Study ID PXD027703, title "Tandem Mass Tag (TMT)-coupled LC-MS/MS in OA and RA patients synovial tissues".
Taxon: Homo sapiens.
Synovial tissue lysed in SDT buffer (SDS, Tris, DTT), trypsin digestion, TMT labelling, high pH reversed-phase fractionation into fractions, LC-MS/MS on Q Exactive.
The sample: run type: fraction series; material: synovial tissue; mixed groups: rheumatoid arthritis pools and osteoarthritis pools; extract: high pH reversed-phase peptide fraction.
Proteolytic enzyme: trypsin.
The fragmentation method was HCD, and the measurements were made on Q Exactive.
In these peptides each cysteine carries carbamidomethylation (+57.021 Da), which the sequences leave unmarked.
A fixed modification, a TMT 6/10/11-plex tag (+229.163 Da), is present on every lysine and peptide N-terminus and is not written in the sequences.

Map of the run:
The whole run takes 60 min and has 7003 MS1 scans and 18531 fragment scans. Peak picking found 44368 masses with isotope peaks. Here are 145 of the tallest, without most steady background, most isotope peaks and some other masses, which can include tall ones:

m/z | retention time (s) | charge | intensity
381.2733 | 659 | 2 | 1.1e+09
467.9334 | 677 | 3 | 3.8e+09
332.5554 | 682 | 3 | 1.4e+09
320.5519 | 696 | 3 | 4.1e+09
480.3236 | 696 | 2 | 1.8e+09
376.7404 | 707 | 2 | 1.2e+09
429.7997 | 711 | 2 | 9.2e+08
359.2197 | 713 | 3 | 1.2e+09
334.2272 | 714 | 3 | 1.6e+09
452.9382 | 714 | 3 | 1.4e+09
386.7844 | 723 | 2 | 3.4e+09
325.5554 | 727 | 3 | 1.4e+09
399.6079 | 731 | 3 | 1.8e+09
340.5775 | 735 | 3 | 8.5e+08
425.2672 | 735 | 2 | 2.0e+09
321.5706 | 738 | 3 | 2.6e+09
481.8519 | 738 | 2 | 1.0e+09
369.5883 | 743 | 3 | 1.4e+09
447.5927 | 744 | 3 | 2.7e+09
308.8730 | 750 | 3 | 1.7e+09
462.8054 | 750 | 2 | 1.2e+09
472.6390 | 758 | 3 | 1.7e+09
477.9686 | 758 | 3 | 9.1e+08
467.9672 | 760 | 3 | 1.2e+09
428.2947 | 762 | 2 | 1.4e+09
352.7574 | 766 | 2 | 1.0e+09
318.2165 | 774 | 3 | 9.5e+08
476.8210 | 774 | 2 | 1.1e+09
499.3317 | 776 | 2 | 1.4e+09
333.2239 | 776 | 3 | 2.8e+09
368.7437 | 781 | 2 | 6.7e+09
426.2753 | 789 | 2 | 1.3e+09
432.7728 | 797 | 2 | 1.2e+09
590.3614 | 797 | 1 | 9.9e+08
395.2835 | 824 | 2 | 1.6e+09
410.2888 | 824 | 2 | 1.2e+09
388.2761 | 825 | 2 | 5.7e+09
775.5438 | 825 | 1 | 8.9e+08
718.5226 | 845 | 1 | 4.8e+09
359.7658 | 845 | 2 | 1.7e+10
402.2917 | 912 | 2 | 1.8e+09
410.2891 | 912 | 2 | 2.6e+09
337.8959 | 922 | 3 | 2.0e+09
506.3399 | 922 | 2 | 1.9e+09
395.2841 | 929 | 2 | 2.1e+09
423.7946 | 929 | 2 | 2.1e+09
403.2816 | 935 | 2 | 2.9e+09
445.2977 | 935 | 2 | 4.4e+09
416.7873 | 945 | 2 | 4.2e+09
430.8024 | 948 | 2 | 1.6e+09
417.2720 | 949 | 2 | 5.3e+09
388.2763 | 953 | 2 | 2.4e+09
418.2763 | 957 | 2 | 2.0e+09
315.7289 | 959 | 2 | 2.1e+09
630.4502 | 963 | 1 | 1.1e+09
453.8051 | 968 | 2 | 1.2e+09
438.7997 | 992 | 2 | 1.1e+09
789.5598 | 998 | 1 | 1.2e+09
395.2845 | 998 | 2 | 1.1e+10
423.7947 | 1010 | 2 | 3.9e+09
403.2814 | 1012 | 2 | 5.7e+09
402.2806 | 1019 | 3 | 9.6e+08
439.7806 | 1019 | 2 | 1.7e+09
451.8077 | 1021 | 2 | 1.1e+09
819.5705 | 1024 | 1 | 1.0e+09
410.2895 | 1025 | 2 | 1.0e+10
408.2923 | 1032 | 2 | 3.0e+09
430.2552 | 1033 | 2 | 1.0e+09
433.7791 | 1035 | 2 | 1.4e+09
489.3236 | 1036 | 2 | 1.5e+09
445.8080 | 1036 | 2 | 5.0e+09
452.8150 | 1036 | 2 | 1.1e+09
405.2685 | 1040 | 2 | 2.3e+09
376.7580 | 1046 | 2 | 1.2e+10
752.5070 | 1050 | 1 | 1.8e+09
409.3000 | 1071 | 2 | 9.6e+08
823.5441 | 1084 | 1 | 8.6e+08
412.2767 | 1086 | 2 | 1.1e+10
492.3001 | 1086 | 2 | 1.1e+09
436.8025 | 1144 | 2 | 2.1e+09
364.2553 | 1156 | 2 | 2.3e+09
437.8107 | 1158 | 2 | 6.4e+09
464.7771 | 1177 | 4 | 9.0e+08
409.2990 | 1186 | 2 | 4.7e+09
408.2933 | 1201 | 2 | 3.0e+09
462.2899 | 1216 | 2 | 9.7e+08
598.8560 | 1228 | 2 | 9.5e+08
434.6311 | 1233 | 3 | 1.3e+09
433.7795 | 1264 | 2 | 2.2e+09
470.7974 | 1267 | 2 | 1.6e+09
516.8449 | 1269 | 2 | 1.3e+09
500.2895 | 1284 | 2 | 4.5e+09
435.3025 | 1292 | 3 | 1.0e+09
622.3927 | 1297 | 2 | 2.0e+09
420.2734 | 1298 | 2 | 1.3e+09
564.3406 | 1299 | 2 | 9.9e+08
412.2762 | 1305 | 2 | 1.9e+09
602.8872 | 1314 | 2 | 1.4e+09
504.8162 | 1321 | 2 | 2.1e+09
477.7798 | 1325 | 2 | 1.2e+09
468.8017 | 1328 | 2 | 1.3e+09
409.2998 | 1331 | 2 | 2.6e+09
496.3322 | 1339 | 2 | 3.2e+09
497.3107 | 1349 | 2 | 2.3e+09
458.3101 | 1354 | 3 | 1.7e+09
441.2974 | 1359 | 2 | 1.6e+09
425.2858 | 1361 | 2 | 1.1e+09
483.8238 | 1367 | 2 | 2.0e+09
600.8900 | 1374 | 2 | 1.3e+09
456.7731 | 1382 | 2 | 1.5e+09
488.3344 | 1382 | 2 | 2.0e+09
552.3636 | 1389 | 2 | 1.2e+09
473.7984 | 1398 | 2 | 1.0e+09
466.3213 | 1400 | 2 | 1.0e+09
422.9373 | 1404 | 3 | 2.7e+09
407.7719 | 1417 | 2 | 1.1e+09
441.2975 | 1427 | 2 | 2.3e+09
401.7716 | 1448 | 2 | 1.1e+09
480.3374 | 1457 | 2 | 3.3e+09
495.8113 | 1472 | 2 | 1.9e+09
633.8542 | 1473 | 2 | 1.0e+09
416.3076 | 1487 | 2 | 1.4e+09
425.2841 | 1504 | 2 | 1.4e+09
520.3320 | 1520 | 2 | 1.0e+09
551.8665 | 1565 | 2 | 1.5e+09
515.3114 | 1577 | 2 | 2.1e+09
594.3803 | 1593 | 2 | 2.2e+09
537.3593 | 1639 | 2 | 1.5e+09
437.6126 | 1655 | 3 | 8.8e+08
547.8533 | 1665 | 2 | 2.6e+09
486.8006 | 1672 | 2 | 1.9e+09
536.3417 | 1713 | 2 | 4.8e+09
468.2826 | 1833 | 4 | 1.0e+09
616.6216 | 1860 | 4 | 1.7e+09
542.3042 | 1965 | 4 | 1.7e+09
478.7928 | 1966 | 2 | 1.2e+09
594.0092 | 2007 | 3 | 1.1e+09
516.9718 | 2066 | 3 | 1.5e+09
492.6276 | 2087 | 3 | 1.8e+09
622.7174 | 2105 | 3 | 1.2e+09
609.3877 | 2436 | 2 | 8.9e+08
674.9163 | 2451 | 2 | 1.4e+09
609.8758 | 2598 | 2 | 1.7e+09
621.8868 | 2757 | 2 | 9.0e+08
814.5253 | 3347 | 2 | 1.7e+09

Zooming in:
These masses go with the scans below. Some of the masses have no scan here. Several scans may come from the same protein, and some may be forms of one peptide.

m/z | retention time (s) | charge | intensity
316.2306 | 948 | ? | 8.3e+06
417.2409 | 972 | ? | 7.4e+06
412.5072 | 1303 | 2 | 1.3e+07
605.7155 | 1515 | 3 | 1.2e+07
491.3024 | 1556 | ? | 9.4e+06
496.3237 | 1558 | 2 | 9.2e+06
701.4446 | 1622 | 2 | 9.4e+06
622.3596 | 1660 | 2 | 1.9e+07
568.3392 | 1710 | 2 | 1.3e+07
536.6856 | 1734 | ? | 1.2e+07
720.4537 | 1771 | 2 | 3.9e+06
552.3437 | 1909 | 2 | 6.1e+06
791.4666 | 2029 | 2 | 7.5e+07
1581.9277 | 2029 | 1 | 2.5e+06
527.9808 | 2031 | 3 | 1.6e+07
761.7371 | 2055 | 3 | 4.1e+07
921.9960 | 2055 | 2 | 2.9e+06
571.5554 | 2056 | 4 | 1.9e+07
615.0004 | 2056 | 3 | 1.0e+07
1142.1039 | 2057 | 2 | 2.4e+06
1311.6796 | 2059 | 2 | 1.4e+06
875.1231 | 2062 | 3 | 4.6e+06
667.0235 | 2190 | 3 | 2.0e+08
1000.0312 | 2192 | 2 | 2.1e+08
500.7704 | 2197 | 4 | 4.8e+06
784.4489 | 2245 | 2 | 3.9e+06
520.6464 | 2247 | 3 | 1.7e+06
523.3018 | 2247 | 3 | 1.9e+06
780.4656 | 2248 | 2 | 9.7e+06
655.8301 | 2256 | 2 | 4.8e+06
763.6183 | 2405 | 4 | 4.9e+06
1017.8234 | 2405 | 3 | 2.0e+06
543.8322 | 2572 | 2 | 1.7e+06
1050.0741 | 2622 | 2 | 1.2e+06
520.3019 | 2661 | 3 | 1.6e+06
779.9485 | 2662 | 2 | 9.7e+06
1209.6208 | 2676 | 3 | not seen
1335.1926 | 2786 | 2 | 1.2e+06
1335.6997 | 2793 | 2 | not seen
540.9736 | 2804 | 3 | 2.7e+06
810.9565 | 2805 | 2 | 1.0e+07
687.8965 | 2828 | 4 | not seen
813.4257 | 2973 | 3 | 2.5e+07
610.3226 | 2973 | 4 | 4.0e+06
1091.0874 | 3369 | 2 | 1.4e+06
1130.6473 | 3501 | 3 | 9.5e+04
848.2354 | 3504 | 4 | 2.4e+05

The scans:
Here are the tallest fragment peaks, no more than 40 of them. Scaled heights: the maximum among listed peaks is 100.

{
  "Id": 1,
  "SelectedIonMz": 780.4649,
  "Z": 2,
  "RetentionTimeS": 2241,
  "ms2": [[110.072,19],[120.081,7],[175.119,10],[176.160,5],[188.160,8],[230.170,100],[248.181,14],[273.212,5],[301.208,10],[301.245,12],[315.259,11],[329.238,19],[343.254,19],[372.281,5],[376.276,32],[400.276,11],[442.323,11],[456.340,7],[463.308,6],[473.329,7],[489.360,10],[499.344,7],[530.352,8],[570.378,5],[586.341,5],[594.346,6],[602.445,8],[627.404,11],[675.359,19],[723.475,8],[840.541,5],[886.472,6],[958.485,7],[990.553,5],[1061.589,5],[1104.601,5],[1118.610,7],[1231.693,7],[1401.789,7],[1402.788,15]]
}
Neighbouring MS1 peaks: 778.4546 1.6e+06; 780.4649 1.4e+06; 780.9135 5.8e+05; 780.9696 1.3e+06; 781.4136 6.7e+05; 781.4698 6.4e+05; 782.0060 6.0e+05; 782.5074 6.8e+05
Interpretation: VLGPCSDILK
Match confidence: firm
Assigned peaks: 230.17 -> tag ion, 301.25 -> a(1), 329.24 -> b(1), 376.28 -> y(1), 442.32 -> b(2), 489.36 -> y(2), 499.34 -> b(3), 602.45 -> y(3), 958.49 -> b(7), 1061.59 -> y(7), 1118.61 -> y(8), 1231.69 -> y(9)

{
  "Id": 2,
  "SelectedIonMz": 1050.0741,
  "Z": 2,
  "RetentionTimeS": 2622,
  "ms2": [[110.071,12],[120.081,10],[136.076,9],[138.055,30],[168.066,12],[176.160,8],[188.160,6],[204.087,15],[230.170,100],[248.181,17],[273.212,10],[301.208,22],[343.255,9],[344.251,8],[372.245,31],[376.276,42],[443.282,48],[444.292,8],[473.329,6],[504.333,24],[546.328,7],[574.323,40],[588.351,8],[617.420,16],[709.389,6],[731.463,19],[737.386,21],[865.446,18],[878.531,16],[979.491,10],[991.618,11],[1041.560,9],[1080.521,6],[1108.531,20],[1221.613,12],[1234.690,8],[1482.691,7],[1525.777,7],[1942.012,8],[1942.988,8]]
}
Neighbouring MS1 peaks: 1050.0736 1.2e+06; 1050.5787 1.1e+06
Interpretation: AAAMYQNELFNLQK
Match confidence: firm
Assigned peaks: 120.08 -> Imm-F, 136.08 -> Imm-Y, 230.17 -> tag ion, 273.21 -> a(1), 301.21 -> b(1), 344.25 -> a(2), 372.25 -> b(2), 376.28 -> y(1), 443.28 -> b(3), 504.33 -> y(2), 546.33 -> a(4), 574.32 -> b(4), 617.42 -> y(3), 709.39 -> a(5), 731.46 -> y(4), 737.39 -> b(5), 865.45 -> b(6), 878.53 -> y(5), 979.49 -> b(7), 991.62 -> y(6), 1041.56 -> p-NH3++, 1108.53 -> b(8), 1221.61 -> b(9)

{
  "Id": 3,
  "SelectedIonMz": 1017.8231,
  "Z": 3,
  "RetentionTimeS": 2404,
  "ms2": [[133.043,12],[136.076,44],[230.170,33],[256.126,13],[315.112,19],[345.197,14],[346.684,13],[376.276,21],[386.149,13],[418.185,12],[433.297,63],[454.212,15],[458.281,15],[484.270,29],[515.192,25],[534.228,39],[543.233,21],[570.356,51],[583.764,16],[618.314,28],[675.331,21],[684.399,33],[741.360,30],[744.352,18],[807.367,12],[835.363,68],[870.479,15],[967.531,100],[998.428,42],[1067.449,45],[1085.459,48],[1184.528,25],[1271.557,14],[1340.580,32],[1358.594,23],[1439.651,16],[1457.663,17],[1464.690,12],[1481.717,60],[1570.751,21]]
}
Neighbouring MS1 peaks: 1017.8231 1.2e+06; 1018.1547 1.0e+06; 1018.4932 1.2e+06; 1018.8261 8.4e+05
Interpretation: DLCGCYSVSSVLPGCAEPWNHGK
Match confidence: firm
Assigned peaks: 133.04 -> Imm-C(cam), 136.08 -> Imm-Y, 230.17 -> tag ion, 315.11 -> int(PGC), 345.20 -> b(1), 376.28 -> y(1), 386.15 -> int(PGCA), 433.30 -> y(2), 458.28 -> b(2), 484.27 -> y(6)++, 515.19 -> int(PGCAE), 570.36 -> y(3), 618.31 -> b(3), 675.33 -> b(4), 684.40 -> y(4), 741.36 -> y(11)++, 807.37 -> a(5), 835.36 -> b(5), 870.48 -> y(5), 967.53 -> y(6), 998.43 -> b(6), 1067.45 -> b(7)-H2O, 1085.46 -> b(7), 1184.53 -> b(8), 1271.56 -> b(9), 1340.58 -> b(10)-H2O, 1358.59 -> b(10), 1439.65 -> b(11)-H2O, 1457.66 -> b(11), 1464.69 -> y(11)-NH3, 1481.72 -> y(11), 1570.75 -> b(12)

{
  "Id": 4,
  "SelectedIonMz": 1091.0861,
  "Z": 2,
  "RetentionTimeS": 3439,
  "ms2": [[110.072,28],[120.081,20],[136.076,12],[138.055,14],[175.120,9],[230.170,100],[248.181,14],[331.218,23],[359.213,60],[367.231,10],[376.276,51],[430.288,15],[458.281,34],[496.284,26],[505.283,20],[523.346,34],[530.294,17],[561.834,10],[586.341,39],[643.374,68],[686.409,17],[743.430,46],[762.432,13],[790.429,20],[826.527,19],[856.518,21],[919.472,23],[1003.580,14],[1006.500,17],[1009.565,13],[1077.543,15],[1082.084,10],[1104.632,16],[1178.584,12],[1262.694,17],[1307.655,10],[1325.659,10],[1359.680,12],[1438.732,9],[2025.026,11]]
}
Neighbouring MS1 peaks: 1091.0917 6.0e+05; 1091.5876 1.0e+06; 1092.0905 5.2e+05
Interpretation: EVQGFESATFLGYFK
Match confidence: firm
Assigned peaks: 120.08 -> Imm-F, 136.08 -> Imm-Y, 230.17 -> tag ion, 331.22 -> a(1), 359.21 -> b(1), 376.28 -> y(1), 430.29 -> a(2), 458.28 -> b(2), 523.35 -> y(2), 586.34 -> b(3), 686.41 -> y(3), 743.43 -> y(4), 762.43 -> a(5), 790.43 -> b(5), 856.52 -> y(5), 919.47 -> b(6), 1003.58 -> y(6), 1006.50 -> b(7), 1077.54 -> b(8), 1082.08 -> p-H2O++, 1104.63 -> y(7), 1178.58 -> b(9), 1262.69 -> y(9), 1307.66 -> b(10)-H2O, 1325.66 -> b(10), 1438.73 -> b(11)

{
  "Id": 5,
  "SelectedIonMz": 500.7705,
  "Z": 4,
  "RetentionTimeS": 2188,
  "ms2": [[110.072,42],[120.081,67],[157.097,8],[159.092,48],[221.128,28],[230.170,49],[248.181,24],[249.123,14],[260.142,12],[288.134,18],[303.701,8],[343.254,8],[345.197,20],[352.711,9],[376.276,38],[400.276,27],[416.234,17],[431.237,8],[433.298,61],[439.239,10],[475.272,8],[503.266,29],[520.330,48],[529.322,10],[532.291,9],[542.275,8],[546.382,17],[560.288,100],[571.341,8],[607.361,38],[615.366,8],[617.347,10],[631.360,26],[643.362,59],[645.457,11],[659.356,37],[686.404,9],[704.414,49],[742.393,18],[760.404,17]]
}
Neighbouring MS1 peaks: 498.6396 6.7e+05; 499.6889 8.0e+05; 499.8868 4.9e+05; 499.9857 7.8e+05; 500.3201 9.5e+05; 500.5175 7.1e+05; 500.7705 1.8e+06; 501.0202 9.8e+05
Interpretation: DASGVTFTWTPSSGK picked at isotope +1
Match confidence: firm
Assigned peaks: 120.08 -> Imm-F, 157.10 -> int(GV), 159.09 -> Imm-W, 221.13 -> int(TF-CO), 230.17 -> tag ion, 249.12 -> int(TF), 260.14 -> int(TW-CO), 288.13 -> int(TW), 345.20 -> b(1), 352.71 -> y(5)++, 376.28 -> y(1), 416.23 -> b(2), 433.30 -> y(2), 475.27 -> a(3), 503.27 -> b(3), 520.33 -> y(3), 532.29 -> a(4), 542.28 -> b(4)-H2O, 560.29 -> b(4), 607.36 -> y(4), 631.36 -> a(5), 659.36 -> b(5), 686.40 -> y(5)-H2O, 704.41 -> y(5), 742.39 -> b(6)-H2O, 760.40 -> b(6)

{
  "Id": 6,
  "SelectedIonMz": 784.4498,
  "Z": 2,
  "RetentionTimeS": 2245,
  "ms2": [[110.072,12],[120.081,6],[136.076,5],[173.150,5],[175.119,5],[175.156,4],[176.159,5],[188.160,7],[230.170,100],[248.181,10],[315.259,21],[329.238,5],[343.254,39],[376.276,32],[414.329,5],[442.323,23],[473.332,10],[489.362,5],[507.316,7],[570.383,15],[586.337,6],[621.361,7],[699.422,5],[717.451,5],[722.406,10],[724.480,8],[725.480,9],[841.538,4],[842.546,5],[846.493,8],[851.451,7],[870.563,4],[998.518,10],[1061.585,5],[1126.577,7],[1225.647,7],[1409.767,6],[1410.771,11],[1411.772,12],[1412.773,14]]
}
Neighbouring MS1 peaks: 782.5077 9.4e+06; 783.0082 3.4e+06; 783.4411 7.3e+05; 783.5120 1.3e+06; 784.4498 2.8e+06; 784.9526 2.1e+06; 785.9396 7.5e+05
Interpretation: LVQFETNMK
Match confidence: firm
Assigned peaks: 120.08 -> Imm-F, 230.17 -> tag ion, 315.26 -> a(1), 343.25 -> b(1), 376.28 -> y(1), 414.33 -> a(2), 442.32 -> b(2), 507.32 -> y(2), 570.38 -> b(3), 621.36 -> y(3), 717.45 -> b(4), 722.41 -> y(4), 846.49 -> b(5), 851.45 -> y(5), 998.52 -> y(6), 1061.59 -> b(7), 1126.58 -> y(7), 1225.65 -> y(8)

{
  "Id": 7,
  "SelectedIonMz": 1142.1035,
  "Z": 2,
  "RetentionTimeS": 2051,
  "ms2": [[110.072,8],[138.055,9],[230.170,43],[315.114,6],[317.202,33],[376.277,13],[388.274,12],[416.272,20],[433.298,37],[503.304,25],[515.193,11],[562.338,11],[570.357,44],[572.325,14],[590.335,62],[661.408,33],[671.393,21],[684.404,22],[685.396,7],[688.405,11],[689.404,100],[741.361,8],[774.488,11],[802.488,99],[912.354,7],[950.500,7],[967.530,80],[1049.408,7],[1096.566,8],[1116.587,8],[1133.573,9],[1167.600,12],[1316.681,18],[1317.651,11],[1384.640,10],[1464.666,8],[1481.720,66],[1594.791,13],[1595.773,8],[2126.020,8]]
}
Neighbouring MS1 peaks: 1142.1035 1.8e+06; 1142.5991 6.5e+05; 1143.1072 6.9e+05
Relative to scan 3, the neutral mass is about 768.26 Da lighter. Recurring here: scan 3's y(1), y(2), y(3), y(4), y(6), y(11) and y(11)++. Shifted by that mass: that scan's b(7) to 317.20 (b(1) here), b(8) to 416.27 (b(2) here), b(9) to 503.30 (b(3) here), b(10) to 590.34 (b(4) here), b(11) to 689.40 (b(5) here).
Interpretation: SVSSVLPGCAEPWNHGK
Match confidence: firm
Assigned peaks: 110.07 -> Imm-H, 230.17 -> tag ion, 315.11 -> int(PGC), 317.20 -> b(1), 376.28 -> y(1), 388.27 -> a(2), 416.27 -> b(2), 433.30 -> y(2), 503.30 -> b(3), 515.19 -> int(PGCAE), 562.34 -> a(4), 570.36 -> y(3), 572.33 -> b(4)-H2O, 590.34 -> b(4), 661.41 -> a(5), 671.39 -> b(5)-H2O, 684.40 -> y(4), 689.40 -> b(5), 741.36 -> y(11)++, 774.49 -> a(6), 802.49 -> b(6), 950.50 -> y(6)-NH3, 967.53 -> y(6), 1096.57 -> y(7), 1116.59 -> b(9), 1167.60 -> y(8), 1316.68 -> b(11), 1481.72 -> y(11), 1594.79 -> y(12)

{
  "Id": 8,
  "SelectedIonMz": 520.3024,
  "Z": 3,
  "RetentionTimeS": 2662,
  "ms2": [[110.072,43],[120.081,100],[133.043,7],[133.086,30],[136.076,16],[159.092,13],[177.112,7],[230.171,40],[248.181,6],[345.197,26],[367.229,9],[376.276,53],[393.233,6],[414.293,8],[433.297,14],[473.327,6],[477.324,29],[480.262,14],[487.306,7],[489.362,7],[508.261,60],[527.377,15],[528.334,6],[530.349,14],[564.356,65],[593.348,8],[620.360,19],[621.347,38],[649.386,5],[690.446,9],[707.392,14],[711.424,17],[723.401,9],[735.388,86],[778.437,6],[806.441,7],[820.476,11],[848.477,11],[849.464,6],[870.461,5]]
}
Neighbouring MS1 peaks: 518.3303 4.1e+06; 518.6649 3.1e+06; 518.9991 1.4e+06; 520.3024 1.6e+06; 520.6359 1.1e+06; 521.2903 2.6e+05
Interpretation: DYINLFSTK
Match confidence: firm
Assigned peaks: 120.08 -> Imm-F, 136.08 -> Imm-Y, 230.17 -> tag ion, 345.20 -> b(1), 376.28 -> y(1), 477.32 -> y(2), 480.26 -> a(2), 508.26 -> b(2), 564.36 -> y(3), 593.35 -> a(3), 621.35 -> b(3), 707.39 -> a(4), 711.42 -> y(4), 735.39 -> b(4), 820.48 -> a(5), 848.48 -> b(5)

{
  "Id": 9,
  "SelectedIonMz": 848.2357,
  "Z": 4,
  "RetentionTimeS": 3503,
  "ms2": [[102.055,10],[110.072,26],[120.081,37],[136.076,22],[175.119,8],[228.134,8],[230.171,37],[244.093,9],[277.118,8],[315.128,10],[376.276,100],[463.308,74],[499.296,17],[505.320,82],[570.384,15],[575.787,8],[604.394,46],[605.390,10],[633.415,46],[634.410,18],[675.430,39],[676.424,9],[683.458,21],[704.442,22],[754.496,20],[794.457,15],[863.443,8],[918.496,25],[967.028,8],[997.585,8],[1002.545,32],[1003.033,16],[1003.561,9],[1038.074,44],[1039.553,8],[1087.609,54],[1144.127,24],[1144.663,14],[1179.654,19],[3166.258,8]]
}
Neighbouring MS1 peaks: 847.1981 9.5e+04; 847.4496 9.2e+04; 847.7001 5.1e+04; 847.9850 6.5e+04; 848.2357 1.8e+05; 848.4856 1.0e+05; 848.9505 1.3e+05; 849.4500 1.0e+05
Interpretation: IGGILANELSVDEAALHAAVIAINEAVEK picked at isotope +1
Match confidence: firm
Assigned peaks: 102.06 -> Imm-E, 110.07 -> Imm-H, 228.13 -> int(IN), 230.17 -> tag ion, 244.09 -> int(NE), 315.13 -> int(ANE), 376.28 -> y(1), 505.32 -> y(2), 570.38 -> b(4), 604.39 -> y(3), 675.43 -> y(4), 683.46 -> b(5), 754.50 -> b(6), 918.50 -> y(6), 967.03 -> b(17)++, 997.59 -> b(8), 1002.55 -> b(18)++, 1038.07 -> b(19)++, 1087.61 -> b(20)++, 1144.13 -> b(21)++, 1179.65 -> b(22)++

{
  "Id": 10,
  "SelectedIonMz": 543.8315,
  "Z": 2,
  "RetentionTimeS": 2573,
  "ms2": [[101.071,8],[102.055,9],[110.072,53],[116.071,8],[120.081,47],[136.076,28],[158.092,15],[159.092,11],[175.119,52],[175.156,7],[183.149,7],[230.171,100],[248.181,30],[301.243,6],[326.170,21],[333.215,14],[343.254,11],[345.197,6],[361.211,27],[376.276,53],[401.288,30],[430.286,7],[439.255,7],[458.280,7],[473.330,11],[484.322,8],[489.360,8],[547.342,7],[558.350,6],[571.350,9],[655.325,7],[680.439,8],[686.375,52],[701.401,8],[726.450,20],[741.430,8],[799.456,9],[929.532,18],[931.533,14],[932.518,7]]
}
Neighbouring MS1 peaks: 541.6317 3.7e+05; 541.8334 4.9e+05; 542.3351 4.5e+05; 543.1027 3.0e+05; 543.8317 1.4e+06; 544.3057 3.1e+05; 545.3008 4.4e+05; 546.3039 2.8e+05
Interpretation: MPLDILR
Match confidence: good
Assigned peaks: 158.09 -> y(1)-NH3, 175.12 -> y(1), 230.17 -> tag ion, 326.17 -> int(PLD), 333.22 -> a(1), 361.21 -> b(1), 401.29 -> y(3), 439.26 -> int(PLDI), 571.35 -> b(3), 686.38 -> b(4), 726.45 -> y(6), 799.46 -> b(5)

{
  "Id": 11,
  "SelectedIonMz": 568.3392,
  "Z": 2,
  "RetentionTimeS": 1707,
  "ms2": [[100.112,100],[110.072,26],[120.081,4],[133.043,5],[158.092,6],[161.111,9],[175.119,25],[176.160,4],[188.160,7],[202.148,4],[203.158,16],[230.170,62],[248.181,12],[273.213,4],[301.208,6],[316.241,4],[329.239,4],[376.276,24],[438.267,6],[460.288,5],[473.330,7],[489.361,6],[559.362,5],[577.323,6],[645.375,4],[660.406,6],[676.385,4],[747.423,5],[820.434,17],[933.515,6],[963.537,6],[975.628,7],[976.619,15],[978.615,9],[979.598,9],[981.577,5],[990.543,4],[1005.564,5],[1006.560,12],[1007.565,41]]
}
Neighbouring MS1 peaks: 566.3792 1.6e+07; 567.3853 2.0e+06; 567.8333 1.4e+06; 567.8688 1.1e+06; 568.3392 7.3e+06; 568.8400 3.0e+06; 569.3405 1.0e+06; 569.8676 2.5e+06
Interpretation: ILM(+15.99)GSTLR
Match confidence: fair
Assigned peaks: 158.09 -> y(1)-NH3, 175.12 -> y(1), 230.17 -> tag ion, 660.41 -> b(4), 747.42 -> b(5)

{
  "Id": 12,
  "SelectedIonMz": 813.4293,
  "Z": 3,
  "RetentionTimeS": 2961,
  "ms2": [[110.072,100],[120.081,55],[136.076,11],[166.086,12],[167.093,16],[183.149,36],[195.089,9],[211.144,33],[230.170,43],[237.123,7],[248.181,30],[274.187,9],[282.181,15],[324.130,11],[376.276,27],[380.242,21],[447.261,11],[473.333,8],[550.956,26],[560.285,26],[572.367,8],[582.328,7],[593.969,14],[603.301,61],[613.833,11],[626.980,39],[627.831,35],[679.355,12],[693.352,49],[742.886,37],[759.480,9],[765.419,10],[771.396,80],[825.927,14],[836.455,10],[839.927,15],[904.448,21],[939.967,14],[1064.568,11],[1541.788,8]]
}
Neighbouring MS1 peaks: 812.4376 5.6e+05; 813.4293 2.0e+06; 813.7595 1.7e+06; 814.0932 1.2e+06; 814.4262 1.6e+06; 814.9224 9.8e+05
Interpretation: KGDTFSCMVGHEALPLAF
Match confidence: firm
Assigned peaks: 110.07 -> Imm-H, 120.08 -> Imm-F, 166.09 -> y(1), 167.09 -> int(GH-CO), 183.15 -> int(LP-CO), 195.09 -> int(GH), 211.14 -> int(LP), 230.17 -> tag ion, 237.12 -> y(2), 282.18 -> int(ALP), 324.13 -> int(GHE), 380.24 -> b(3)++, 447.26 -> y(4), 627.83 -> b(7)++, 693.35 -> b(8)++, 742.89 -> b(9)++, 759.48 -> b(3), 771.40 -> b(10)++, 839.93 -> b(11)++, 904.45 -> b(12)++, 939.97 -> b(13)++, 1541.79 -> b(10)

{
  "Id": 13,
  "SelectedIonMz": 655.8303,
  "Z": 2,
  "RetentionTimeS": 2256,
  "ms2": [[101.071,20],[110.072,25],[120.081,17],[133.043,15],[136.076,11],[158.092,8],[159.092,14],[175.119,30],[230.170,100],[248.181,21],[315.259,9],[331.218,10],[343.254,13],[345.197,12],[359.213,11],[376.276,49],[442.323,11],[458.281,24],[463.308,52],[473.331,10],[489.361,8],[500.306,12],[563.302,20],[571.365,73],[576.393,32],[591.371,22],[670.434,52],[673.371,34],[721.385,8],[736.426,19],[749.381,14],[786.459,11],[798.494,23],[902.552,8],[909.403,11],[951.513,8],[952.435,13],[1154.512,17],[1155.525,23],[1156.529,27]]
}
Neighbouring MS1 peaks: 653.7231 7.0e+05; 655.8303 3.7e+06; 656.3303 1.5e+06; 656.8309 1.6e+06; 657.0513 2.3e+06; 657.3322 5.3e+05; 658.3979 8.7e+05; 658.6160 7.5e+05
Interpretation: EGFWCLNR
Match confidence: firm
Assigned peaks: 120.08 -> Imm-F, 133.04 -> Imm-C(cam), 158.09 -> y(1)-NH3, 159.09 -> Imm-W, 175.12 -> y(1), 230.17 -> tag ion, 331.22 -> a(1), 359.21 -> b(1), 563.30 -> b(3), 721.39 -> a(4), 749.38 -> b(4), 909.40 -> b(5), 952.44 -> y(7)

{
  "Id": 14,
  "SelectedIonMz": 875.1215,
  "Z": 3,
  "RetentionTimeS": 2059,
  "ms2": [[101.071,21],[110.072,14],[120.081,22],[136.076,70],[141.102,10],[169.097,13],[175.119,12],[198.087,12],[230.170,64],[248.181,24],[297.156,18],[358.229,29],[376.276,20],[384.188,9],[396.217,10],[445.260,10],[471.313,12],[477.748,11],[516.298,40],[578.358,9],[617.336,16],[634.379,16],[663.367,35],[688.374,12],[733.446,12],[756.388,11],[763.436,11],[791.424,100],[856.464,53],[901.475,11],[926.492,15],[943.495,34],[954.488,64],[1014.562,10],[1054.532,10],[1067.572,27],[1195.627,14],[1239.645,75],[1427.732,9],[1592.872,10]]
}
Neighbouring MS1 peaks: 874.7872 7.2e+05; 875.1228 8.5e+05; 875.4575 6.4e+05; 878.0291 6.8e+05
Interpretation: QSAFQYLQSTPAQSPAAGTVQGR picked at isotope +1
Match confidence: firm
Assigned peaks: 101.07 -> Imm-Q, 120.08 -> Imm-F, 136.08 -> Imm-Y, 141.10 -> int(PA-CO), 169.10 -> int(PA), 175.12 -> y(1), 230.17 -> tag ion, 297.16 -> int(PAQ), 358.23 -> b(1), 384.19 -> int(PAQS), 445.26 -> b(2), 516.30 -> b(3), 617.34 -> y(6), 663.37 -> b(4), 688.37 -> y(7), 791.42 -> b(5), 856.46 -> y(9), 926.49 -> a(6), 943.50 -> y(10), 954.49 -> b(6), 1054.53 -> y(11)-NH3, 1067.57 -> b(7), 1195.63 -> b(8), 1239.65 -> y(13), 1427.73 -> y(15)

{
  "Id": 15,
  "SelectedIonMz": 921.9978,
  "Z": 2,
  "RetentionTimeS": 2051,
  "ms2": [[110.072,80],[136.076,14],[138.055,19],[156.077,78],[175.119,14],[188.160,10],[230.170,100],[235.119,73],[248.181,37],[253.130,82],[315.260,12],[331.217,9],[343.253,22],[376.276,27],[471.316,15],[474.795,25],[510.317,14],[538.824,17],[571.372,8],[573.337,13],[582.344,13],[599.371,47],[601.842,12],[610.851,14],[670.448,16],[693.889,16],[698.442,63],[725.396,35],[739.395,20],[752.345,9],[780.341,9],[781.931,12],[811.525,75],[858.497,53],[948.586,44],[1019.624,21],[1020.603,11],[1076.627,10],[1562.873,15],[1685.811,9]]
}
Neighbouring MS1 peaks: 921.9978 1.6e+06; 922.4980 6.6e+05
Interpretation: LQQVLHAGSGPCLPH
Match confidence: firm
Assigned peaks: 110.07 -> Imm-H, 156.08 -> y(1), 230.17 -> tag ion, 235.12 -> y(2)-H2O, 253.13 -> y(2), 315.26 -> a(1), 343.25 -> b(1), 471.32 -> b(2), 510.32 -> b(7)++, 538.82 -> b(8)++, 571.37 -> a(3), 573.34 -> b(9)-H2O++, 582.34 -> b(9)++, 599.37 -> b(3), 601.84 -> b(10)-H2O++, 610.85 -> b(10)++, 670.45 -> a(4), 698.44 -> b(4), 739.40 -> b(12)++, 811.53 -> b(5), 948.59 -> b(6), 1019.62 -> b(7)

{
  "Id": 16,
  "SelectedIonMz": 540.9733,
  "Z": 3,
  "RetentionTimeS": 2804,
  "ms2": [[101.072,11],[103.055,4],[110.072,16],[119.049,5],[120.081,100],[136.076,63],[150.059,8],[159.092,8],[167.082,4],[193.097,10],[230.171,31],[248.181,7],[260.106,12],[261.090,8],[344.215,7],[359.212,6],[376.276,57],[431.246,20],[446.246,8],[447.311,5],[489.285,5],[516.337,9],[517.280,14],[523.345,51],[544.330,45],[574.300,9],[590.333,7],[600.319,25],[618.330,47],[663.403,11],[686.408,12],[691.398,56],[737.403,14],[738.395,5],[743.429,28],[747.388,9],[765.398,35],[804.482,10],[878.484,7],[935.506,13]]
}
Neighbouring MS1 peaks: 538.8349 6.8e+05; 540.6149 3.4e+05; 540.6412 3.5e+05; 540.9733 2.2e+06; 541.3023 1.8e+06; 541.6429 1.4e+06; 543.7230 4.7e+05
Compared with scan 4, the neutral mass is about 560.26 Da lighter. Shared peaks include that scan's b(1), y(1), y(2), y(3) and y(4). Moved by the same mass: scan 4's b(7) to 446.25 (b(2) here), b(8) to 517.28 (b(3) here), b(9) to 618.33 (b(4) here), b(10) to 765.40 (b(5) here), b(11) to 878.48 (b(6) here).
Interpretation: ESATFLGYFK
Match confidence: firm
Assigned peaks: 120.08 -> Imm-F, 136.08 -> Imm-Y, 230.17 -> tag ion, 359.21 -> b(1), 376.28 -> y(1), 446.25 -> b(2), 489.29 -> a(3), 517.28 -> b(3), 523.35 -> y(2), 590.33 -> a(4), 600.32 -> b(4)-H2O, 618.33 -> b(4), 686.41 -> y(3), 737.40 -> a(5), 743.43 -> y(4), 747.39 -> b(5)-H2O, 765.40 -> b(5), 878.48 -> b(6), 935.51 -> b(7)

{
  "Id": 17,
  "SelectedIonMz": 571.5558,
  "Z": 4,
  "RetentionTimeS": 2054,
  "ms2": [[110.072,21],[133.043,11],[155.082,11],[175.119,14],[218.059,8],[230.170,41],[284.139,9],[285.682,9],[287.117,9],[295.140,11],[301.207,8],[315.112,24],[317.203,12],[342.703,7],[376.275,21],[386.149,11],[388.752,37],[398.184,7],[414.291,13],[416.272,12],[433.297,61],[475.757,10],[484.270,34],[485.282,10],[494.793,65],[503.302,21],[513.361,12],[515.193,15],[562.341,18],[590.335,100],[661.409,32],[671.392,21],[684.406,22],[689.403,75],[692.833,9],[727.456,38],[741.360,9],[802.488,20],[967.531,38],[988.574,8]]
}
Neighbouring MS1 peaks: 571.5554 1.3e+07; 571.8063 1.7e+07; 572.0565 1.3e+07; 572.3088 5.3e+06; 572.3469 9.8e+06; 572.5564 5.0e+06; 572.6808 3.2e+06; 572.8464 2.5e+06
The same neutral mass as scan 7, in a different charge state and at about the same time. Recurring here: that scan's b(4), b(5), b(6), y(1), y(2), y(4), y(6) and y(11)++.
Interpretation: SVSSVLPGCAEPWNHGK
Match confidence: firm
Assigned peaks: 110.07 -> Imm-H, 133.04 -> Imm-C(cam), 155.08 -> int(PG), 218.06 -> int(GC), 230.17 -> tag ion, 284.14 -> int(PW), 285.68 -> y(3)++, 315.11 -> int(PGC), 317.20 -> b(1), 342.70 -> y(4)++, 376.28 -> y(1), 386.15 -> int(PGCA), 398.18 -> int(PWN), 416.27 -> b(2), 433.30 -> y(2), 475.76 -> y(6)-NH3++, 484.27 -> y(6)++, 503.30 -> b(3), 515.19 -> int(PGCAE), 562.34 -> a(4), 590.34 -> b(4), 661.41 -> a(5), 671.39 -> b(5)-H2O, 684.41 -> y(4), 689.40 -> b(5), 692.83 -> y(10)++, 741.36 -> y(11)++, 802.49 -> b(6), 967.53 -> y(6)

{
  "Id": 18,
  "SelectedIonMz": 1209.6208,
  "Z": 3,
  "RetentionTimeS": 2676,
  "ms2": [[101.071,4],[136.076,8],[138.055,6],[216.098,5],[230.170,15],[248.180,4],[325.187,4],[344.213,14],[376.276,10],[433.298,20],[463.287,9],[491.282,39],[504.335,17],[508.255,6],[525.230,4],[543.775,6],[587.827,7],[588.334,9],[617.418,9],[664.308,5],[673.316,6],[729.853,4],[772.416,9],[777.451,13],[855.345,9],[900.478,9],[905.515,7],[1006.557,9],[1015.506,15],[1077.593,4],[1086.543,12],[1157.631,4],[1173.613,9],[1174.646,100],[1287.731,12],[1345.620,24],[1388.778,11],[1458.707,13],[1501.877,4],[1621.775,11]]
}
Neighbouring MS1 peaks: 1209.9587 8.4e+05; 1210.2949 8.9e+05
Interpretation: NFPPSQDASGDLYTTSSQLTLPATQCLAGK
Match confidence: firm
Assigned peaks: 101.07 -> Imm-Q, 136.08 -> Imm-Y, 216.10 -> int(SQ), 230.17 -> tag ion, 344.21 -> b(1), 376.28 -> y(1), 433.30 -> y(2), 463.29 -> a(2), 491.28 -> b(2), 504.34 -> y(3), 525.23 -> int(PPSQD), 587.83 -> y(9)++, 588.33 -> b(3), 617.42 -> y(4), 772.42 -> b(5), 777.45 -> y(5), 900.48 -> b(6), 905.52 -> y(6), 1006.56 -> y(7), 1015.51 -> b(7), 1077.59 -> y(8), 1086.54 -> b(8), 1174.65 -> y(9), 1287.73 -> y(10), 1345.62 -> b(11), 1388.78 -> y(11), 1458.71 -> b(12), 1621.78 -> b(13)

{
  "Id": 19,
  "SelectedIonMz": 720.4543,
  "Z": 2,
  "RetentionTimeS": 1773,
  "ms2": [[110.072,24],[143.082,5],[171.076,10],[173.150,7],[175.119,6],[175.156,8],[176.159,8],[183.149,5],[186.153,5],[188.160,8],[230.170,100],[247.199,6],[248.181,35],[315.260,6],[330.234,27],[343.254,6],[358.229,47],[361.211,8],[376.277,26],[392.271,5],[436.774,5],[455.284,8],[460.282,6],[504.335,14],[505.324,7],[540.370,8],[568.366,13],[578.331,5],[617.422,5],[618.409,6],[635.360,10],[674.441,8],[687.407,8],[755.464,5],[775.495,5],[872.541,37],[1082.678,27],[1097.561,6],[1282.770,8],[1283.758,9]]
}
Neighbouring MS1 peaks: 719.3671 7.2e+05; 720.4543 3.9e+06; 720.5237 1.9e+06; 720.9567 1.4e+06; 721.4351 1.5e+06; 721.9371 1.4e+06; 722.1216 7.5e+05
Interpretation: QPLPTGLQK
Match confidence: firm
Assigned peaks: 230.17 -> tag ion, 330.23 -> a(1), 358.23 -> b(1), 376.28 -> y(1), 436.77 -> y(6)++, 455.28 -> b(2), 504.34 -> y(2), 540.37 -> a(3), 568.37 -> b(3), 617.42 -> y(3), 674.44 -> y(4), 775.50 -> y(5), 872.54 -> y(6), 1082.68 -> y(8)

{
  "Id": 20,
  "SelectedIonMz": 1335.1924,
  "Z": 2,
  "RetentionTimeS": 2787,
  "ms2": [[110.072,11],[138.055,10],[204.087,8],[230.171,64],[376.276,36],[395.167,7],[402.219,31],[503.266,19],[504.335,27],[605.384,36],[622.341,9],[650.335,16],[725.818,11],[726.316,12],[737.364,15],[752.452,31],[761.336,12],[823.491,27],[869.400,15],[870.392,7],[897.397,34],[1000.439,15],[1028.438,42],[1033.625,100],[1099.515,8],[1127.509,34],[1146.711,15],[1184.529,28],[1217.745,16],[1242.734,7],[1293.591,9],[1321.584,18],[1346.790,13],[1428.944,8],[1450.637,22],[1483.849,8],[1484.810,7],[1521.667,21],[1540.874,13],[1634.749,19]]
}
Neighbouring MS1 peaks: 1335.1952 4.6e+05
Interpretation: GDTFSCMVGHEALPLAFTQK picked at isotope +2
Match confidence: firm
Assigned peaks: 110.07 -> Imm-H, 230.17 -> tag ion, 376.28 -> y(1), 395.17 -> int(GHEA), 402.22 -> b(2), 503.27 -> b(3), 504.34 -> y(2), 605.38 -> y(3), 622.34 -> a(4), 650.34 -> b(4), 725.82 -> b(11)++, 726.32 -> b(11)++ iso1, 737.36 -> b(5), 752.45 -> y(4), 761.34 -> b(12)++, 823.49 -> y(5), 869.40 -> a(6), 897.40 -> b(6), 1000.44 -> a(7), 1028.44 -> b(7), 1033.63 -> y(7), 1099.52 -> a(8), 1127.51 -> b(8), 1146.71 -> y(8), 1184.53 -> b(9), 1217.75 -> y(9), 1293.59 -> a(10), 1321.58 -> b(10), 1346.79 -> y(10), 1450.64 -> b(11), 1483.85 -> y(11), 1521.67 -> b(12), 1540.87 -> y(12), 1634.75 -> b(13)

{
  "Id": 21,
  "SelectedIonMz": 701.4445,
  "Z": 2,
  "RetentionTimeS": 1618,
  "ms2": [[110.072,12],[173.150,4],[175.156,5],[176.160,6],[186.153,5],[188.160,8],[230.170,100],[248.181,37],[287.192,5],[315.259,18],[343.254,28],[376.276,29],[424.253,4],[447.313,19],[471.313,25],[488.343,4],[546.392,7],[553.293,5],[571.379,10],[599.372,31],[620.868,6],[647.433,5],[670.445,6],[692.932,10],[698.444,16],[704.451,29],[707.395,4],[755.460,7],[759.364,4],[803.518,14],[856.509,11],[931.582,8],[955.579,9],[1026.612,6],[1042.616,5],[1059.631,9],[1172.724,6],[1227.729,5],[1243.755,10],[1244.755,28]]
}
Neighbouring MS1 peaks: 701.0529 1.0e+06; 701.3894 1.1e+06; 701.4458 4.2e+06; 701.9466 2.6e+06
Interpretation: LQQVGTVAK
Match confidence: firm
Assigned peaks: 230.17 -> tag ion, 315.26 -> a(1), 343.25 -> b(1), 376.28 -> y(1), 447.31 -> y(2), 471.31 -> b(2), 571.38 -> a(3), 599.37 -> b(3), 647.43 -> y(4), 670.45 -> a(4), 692.93 -> p-NH3++, 698.44 -> b(4), 704.45 -> y(5), 755.46 -> b(5), 803.52 -> y(6), 856.51 -> b(6), 931.58 -> y(7), 955.58 -> b(7), 1026.61 -> b(8), 1042.62 -> y(8)-NH3, 1059.63 -> y(8)

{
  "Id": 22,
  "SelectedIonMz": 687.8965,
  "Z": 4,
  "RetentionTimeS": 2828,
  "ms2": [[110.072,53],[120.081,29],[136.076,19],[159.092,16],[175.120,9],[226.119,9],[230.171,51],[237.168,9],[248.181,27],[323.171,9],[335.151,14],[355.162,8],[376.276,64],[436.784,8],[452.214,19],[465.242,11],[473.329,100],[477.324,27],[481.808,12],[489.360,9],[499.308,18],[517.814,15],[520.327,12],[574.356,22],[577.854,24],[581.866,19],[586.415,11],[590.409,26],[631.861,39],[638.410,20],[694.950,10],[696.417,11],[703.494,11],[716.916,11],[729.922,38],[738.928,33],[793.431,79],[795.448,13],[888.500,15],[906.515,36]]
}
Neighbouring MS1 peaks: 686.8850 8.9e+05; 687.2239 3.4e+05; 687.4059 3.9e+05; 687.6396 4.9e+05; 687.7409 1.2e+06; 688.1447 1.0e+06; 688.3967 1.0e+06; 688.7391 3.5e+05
Interpretation: KFLDGNELTLADCNLLPK
Match confidence: good
Assigned peaks: 120.08 -> Imm-F, 230.17 -> tag ion, 237.17 -> y(2)++, 376.28 -> y(1), 473.33 -> y(2), 481.81 -> b(4)++, 586.42 -> y(3), 631.86 -> b(7)++, 729.92 -> b(9)-H2O++, 738.93 -> b(9)++, 888.50 -> b(12)++

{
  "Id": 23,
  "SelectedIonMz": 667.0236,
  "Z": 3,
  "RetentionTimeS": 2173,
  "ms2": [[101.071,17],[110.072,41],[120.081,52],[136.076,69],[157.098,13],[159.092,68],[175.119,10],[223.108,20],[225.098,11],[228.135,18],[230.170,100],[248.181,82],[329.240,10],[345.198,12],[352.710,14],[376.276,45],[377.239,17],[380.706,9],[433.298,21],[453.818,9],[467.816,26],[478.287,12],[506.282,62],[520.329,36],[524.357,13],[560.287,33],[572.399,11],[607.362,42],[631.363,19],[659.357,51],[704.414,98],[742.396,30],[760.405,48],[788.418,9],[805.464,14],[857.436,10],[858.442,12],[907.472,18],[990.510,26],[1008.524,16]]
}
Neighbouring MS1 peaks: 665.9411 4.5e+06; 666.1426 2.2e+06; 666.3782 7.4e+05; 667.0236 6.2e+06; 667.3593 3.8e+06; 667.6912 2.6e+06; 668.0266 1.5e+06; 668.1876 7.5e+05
Interpretation: DASGVTFTWTPSSGK
Match confidence: firm
Assigned peaks: 120.08 -> Imm-F, 157.10 -> int(GV), 159.09 -> Imm-W, 230.17 -> tag ion, 345.20 -> b(1), 352.71 -> y(5)++, 376.28 -> y(1), 433.30 -> y(2), 520.33 -> y(3), 560.29 -> b(4), 607.36 -> y(4), 631.36 -> a(5), 659.36 -> b(5), 704.41 -> y(5), 742.40 -> b(6)-H2O, 760.41 -> b(6), 805.46 -> y(6), 907.47 -> b(7), 990.51 -> b(8)-H2O, 1008.52 -> b(8)

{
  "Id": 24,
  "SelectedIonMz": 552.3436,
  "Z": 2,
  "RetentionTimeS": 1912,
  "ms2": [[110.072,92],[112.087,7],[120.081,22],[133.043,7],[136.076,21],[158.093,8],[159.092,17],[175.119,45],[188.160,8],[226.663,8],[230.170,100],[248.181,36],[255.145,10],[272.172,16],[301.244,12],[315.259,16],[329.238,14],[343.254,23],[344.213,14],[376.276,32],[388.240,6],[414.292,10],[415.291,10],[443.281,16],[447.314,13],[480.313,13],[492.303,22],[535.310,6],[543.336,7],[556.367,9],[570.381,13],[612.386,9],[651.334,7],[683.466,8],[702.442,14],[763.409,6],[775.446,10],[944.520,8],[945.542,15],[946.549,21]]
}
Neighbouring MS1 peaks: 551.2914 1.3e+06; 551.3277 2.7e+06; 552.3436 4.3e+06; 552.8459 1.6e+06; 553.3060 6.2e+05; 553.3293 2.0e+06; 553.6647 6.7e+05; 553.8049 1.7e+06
Interpretation: VYPLINR
Match confidence: firm
Assigned peaks: 112.09 -> Imm-R-NH3, 136.08 -> Imm-Y, 158.09 -> y(1)-NH3, 175.12 -> y(1), 230.17 -> tag ion, 301.24 -> a(1), 329.24 -> b(1), 492.30 -> b(2), 543.34 -> p-H2O++, 612.39 -> y(5), 702.44 -> b(4), 775.45 -> y(6)

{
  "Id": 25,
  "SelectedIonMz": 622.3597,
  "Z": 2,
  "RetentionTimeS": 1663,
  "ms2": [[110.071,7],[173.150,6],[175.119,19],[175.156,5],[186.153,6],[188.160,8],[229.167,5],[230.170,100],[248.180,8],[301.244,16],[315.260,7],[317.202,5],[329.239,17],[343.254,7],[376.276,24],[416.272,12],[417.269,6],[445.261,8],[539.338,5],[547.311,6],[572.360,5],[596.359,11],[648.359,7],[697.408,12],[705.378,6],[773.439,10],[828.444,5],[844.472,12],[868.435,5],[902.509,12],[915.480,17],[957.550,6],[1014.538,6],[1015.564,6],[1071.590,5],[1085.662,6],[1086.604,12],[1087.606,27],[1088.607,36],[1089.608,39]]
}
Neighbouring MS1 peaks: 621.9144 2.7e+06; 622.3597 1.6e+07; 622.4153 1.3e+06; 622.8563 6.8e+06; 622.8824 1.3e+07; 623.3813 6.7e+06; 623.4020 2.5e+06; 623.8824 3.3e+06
Interpretation: VSMTGYK
Match confidence: firm
Assigned peaks: 230.17 -> tag ion, 301.24 -> a(1), 329.24 -> b(1), 376.28 -> y(1), 416.27 -> b(2), 539.34 -> y(2), 547.31 -> b(3), 596.36 -> y(3), 648.36 -> b(4), 697.41 -> y(4), 705.38 -> b(5), 828.44 -> y(5), 868.44 -> b(6), 915.48 -> y(6)

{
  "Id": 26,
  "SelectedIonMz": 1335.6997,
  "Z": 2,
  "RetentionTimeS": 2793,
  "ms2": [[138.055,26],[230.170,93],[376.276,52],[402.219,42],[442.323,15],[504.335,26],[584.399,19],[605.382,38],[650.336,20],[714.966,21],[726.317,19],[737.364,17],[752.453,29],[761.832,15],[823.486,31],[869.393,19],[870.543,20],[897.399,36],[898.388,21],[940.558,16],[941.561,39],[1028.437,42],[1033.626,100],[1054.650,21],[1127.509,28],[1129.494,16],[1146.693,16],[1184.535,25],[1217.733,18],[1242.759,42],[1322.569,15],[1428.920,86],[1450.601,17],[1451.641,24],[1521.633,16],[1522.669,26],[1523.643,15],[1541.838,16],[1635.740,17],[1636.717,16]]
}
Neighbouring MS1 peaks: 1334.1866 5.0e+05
Interpretation: GDTFSCMVGHEALPLAFTQK picked at isotope +3
Match confidence: firm
Assigned peaks: 230.17 -> tag ion, 376.28 -> y(1), 402.22 -> b(2), 504.34 -> y(2), 605.38 -> y(3), 650.34 -> b(4), 737.36 -> b(5), 752.45 -> y(4), 823.49 -> y(5), 897.40 -> b(6), 1028.44 -> b(7), 1033.63 -> y(7), 1127.51 -> b(8), 1184.54 -> b(9), 1217.73 -> y(9)

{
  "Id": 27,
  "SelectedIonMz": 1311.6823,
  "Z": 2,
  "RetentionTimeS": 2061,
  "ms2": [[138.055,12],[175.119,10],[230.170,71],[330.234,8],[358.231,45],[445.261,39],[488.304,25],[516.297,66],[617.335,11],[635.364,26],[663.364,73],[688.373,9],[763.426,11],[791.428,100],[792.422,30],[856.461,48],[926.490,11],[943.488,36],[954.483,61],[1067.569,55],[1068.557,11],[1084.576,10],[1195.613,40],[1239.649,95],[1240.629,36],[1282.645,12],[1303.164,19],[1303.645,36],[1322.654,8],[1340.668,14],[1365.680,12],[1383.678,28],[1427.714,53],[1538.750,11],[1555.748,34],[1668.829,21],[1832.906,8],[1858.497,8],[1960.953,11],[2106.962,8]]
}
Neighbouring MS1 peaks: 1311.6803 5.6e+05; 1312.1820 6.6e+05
Interpretation: QSAFQYLQSTPAQSPAAGTVQGR
Match confidence: firm
Assigned peaks: 175.12 -> y(1), 230.17 -> tag ion, 330.23 -> a(1), 358.23 -> b(1), 445.26 -> b(2), 488.30 -> a(3), 516.30 -> b(3), 617.34 -> y(6), 663.36 -> b(4), 688.37 -> y(7), 763.43 -> a(5), 791.43 -> b(5), 856.46 -> y(9), 926.49 -> a(6), 943.49 -> y(10), 954.48 -> b(6), 1067.57 -> b(7), 1195.61 -> b(8), 1239.65 -> y(13), 1282.65 -> b(9), 1303.16 -> p-NH3++, 1340.67 -> y(14), 1365.68 -> b(10)-H2O, 1427.71 -> y(15), 1538.75 -> y(16)-NH3

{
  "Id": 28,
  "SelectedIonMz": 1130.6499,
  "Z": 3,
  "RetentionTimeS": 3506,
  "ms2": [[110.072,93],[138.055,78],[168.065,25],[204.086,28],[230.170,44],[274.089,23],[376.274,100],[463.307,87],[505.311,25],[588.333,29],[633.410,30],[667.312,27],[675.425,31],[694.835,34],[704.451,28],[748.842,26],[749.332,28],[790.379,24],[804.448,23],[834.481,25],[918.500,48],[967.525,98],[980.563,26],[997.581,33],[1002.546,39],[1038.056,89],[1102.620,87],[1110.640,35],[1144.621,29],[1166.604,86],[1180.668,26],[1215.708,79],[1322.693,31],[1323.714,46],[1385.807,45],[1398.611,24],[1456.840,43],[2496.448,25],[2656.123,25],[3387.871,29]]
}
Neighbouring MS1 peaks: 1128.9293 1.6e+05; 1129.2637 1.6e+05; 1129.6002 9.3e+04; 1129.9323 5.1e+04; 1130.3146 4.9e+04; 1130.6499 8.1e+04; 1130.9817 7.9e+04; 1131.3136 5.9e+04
Interpretation: IGGILANELSVDEAALHAAVIAINEAVEK picked at isotope +1
Match confidence: good
Assigned peaks: 110.07 -> Imm-H, 230.17 -> tag ion, 376.27 -> y(1), 505.31 -> y(2), 675.43 -> y(4), 804.45 -> y(5), 918.50 -> y(6), 980.56 -> b(8)-NH3, 997.58 -> b(8), 1002.55 -> b(18)++, 1038.06 -> b(19)++, 1102.62 -> y(8), 1110.64 -> b(9), 1180.67 -> b(10)-NH3, 1215.71 -> y(9), 1385.81 -> y(11), 1456.84 -> y(12)

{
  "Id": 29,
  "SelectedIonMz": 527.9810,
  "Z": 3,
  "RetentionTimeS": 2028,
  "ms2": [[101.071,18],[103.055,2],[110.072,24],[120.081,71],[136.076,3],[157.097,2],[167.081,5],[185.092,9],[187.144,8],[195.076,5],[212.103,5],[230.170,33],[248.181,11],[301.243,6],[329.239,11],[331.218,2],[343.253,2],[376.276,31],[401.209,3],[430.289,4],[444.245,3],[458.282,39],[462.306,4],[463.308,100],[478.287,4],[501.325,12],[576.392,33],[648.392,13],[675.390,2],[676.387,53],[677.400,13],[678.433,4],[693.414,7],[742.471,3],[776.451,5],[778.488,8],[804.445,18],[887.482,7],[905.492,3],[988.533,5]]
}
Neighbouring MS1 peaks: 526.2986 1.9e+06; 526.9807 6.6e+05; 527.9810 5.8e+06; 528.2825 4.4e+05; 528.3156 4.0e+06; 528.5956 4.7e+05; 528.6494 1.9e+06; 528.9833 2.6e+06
Interpretation: VEAFQTTISK
Match confidence: firm
Assigned peaks: 101.07 -> Imm-Q, 120.08 -> Imm-F, 230.17 -> tag ion, 301.24 -> a(1), 329.24 -> b(1), 376.28 -> y(1), 430.29 -> a(2), 444.25 -> int(QTTI), 458.28 -> b(2), 463.31 -> y(2), 501.33 -> a(3), 576.39 -> y(3), 648.39 -> a(4), 676.39 -> b(4), 776.45 -> a(5), 778.49 -> y(5), 804.45 -> b(5), 887.48 -> b(6)-H2O, 905.49 -> b(6), 988.53 -> b(7)-H2O

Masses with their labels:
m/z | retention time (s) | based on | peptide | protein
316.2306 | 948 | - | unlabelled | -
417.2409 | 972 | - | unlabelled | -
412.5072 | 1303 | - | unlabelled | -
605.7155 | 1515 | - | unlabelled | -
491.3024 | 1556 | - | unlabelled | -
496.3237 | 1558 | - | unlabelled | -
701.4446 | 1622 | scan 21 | LQQVGTVAK | MTARC2
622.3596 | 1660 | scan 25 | VSMTGYK | CILP
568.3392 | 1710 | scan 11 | ILM(+15.99)GSTLR (uncertain) | PRKAR1A (or a close relative), if the peptide is right
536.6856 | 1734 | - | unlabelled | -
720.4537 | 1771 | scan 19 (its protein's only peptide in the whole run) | QPLPTGLQK | VPS33A (rests on one peptide)
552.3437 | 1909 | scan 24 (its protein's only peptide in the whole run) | VYPLINR | MAP4K4 (rests on one peptide)
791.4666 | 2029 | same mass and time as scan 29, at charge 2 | VEAFQTTISK | PSME2
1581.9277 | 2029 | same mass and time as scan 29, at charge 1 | VEAFQTTISK | PSME2
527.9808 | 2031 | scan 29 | VEAFQTTISK | PSME2
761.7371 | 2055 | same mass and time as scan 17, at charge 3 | SVSSVLPGCAEPWNHGK | IGHA1
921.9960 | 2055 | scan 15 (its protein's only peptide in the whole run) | LQQVLHAGSGPCLPH | SERPINF2 (rests on one peptide)
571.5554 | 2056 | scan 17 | SVSSVLPGCAEPWNHGK | IGHA1
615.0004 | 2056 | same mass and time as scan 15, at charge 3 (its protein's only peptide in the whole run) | LQQVLHAGSGPCLPH | SERPINF2 (rests on one peptide)
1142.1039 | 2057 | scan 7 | SVSSVLPGCAEPWNHGK | IGHA1
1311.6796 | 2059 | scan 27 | QSAFQYLQSTPAQSPAAGTVQGR | CILP
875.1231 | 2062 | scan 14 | QSAFQYLQSTPAQSPAAGTVQGR picked at isotope +1 | CILP
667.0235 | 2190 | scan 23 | DASGVTFTWTPSSGK | IGHA1
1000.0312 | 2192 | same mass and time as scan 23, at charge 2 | DASGVTFTWTPSSGK | IGHA1
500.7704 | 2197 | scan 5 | DASGVTFTWTPSSGK picked at isotope +1 | IGHA1
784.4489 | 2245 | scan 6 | LVQFETNMK | MTARC2
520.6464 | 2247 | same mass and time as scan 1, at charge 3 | VLGPCSDILK | PRKAR1A
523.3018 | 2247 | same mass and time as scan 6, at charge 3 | LVQFETNMK | MTARC2
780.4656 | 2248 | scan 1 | VLGPCSDILK | PRKAR1A
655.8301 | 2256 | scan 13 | EGFWCLNR | CILP
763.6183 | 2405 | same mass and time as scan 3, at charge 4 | DLCGCYSVSSVLPGCAEPWNHGK | IGHA1
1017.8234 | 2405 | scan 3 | DLCGCYSVSSVLPGCAEPWNHGK | IGHA1
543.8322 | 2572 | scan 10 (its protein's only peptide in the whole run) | MPLDILR | RAB12 (rests on one peptide)
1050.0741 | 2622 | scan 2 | AAAMYQNELFNLQK | IQGAP2
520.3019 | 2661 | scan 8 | DYINLFSTK | LDB3
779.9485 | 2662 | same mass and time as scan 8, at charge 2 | DYINLFSTK | LDB3
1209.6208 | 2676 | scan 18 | NFPPSQDASGDLYTTSSQLTLPATQCLAGK | IGHA1
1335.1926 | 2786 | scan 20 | GDTFSCMVGHEALPLAFTQK picked at isotope +2 | IGHA1
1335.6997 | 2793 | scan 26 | GDTFSCMVGHEALPLAFTQK picked at isotope +3 | IGHA1
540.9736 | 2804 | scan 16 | ESATFLGYFK | GSN
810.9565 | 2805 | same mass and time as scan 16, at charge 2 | ESATFLGYFK | GSN
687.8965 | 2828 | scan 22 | KFLDGNELTLADCNLLPK | CLIC1
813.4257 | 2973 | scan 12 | KGDTFSCMVGHEALPLAF | IGHA1
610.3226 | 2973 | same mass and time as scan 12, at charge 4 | KGDTFSCMVGHEALPLAF | IGHA1
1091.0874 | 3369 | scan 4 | EVQGFESATFLGYFK | GSN
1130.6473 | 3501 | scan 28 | IGGILANELSVDEAALHAAVIAINEAVEK picked at isotope +1 | IQGAP2
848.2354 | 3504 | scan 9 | IGGILANELSVDEAALHAAVIAINEAVEK picked at isotope +1 | IQGAP2

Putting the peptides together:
- Scans 2, 9 and 28: 2 peptides of Ras GTPase-activating-like protein IQGAP2 (IQGAP2, Q13576). These scans cover residues 199-227 and 340-353 of its 1575 residues.
- Scans 3, 5, 7, 12, 17, 18, 20, 23 and 26: 6 peptides of Immunoglobulin heavy constant alpha 1 (IGHA1, P01876). These scans cover residues 52-81, 154-168, 178-200 and 307-327 of its 398 residues.
- Scans 4 and 16: 2 peptides of Gelsolin (GSN, P06396). These scans cover residues 148-162 of its 782 residues.
- Scans 6 and 21: 2 peptides of Mitochondrial amidoxime reducing component 2 (MTARC2, Q969Z3). These scans cover residues 51-59 and 179-187 of its 335 residues.
- Scans 13, 14, 25 and 27: 3 peptides of Cartilage intermediate layer protein 1 (CILP, O75339). These scans cover residues 115-122, 517-523 and 1127-1149 of its 1184 residues.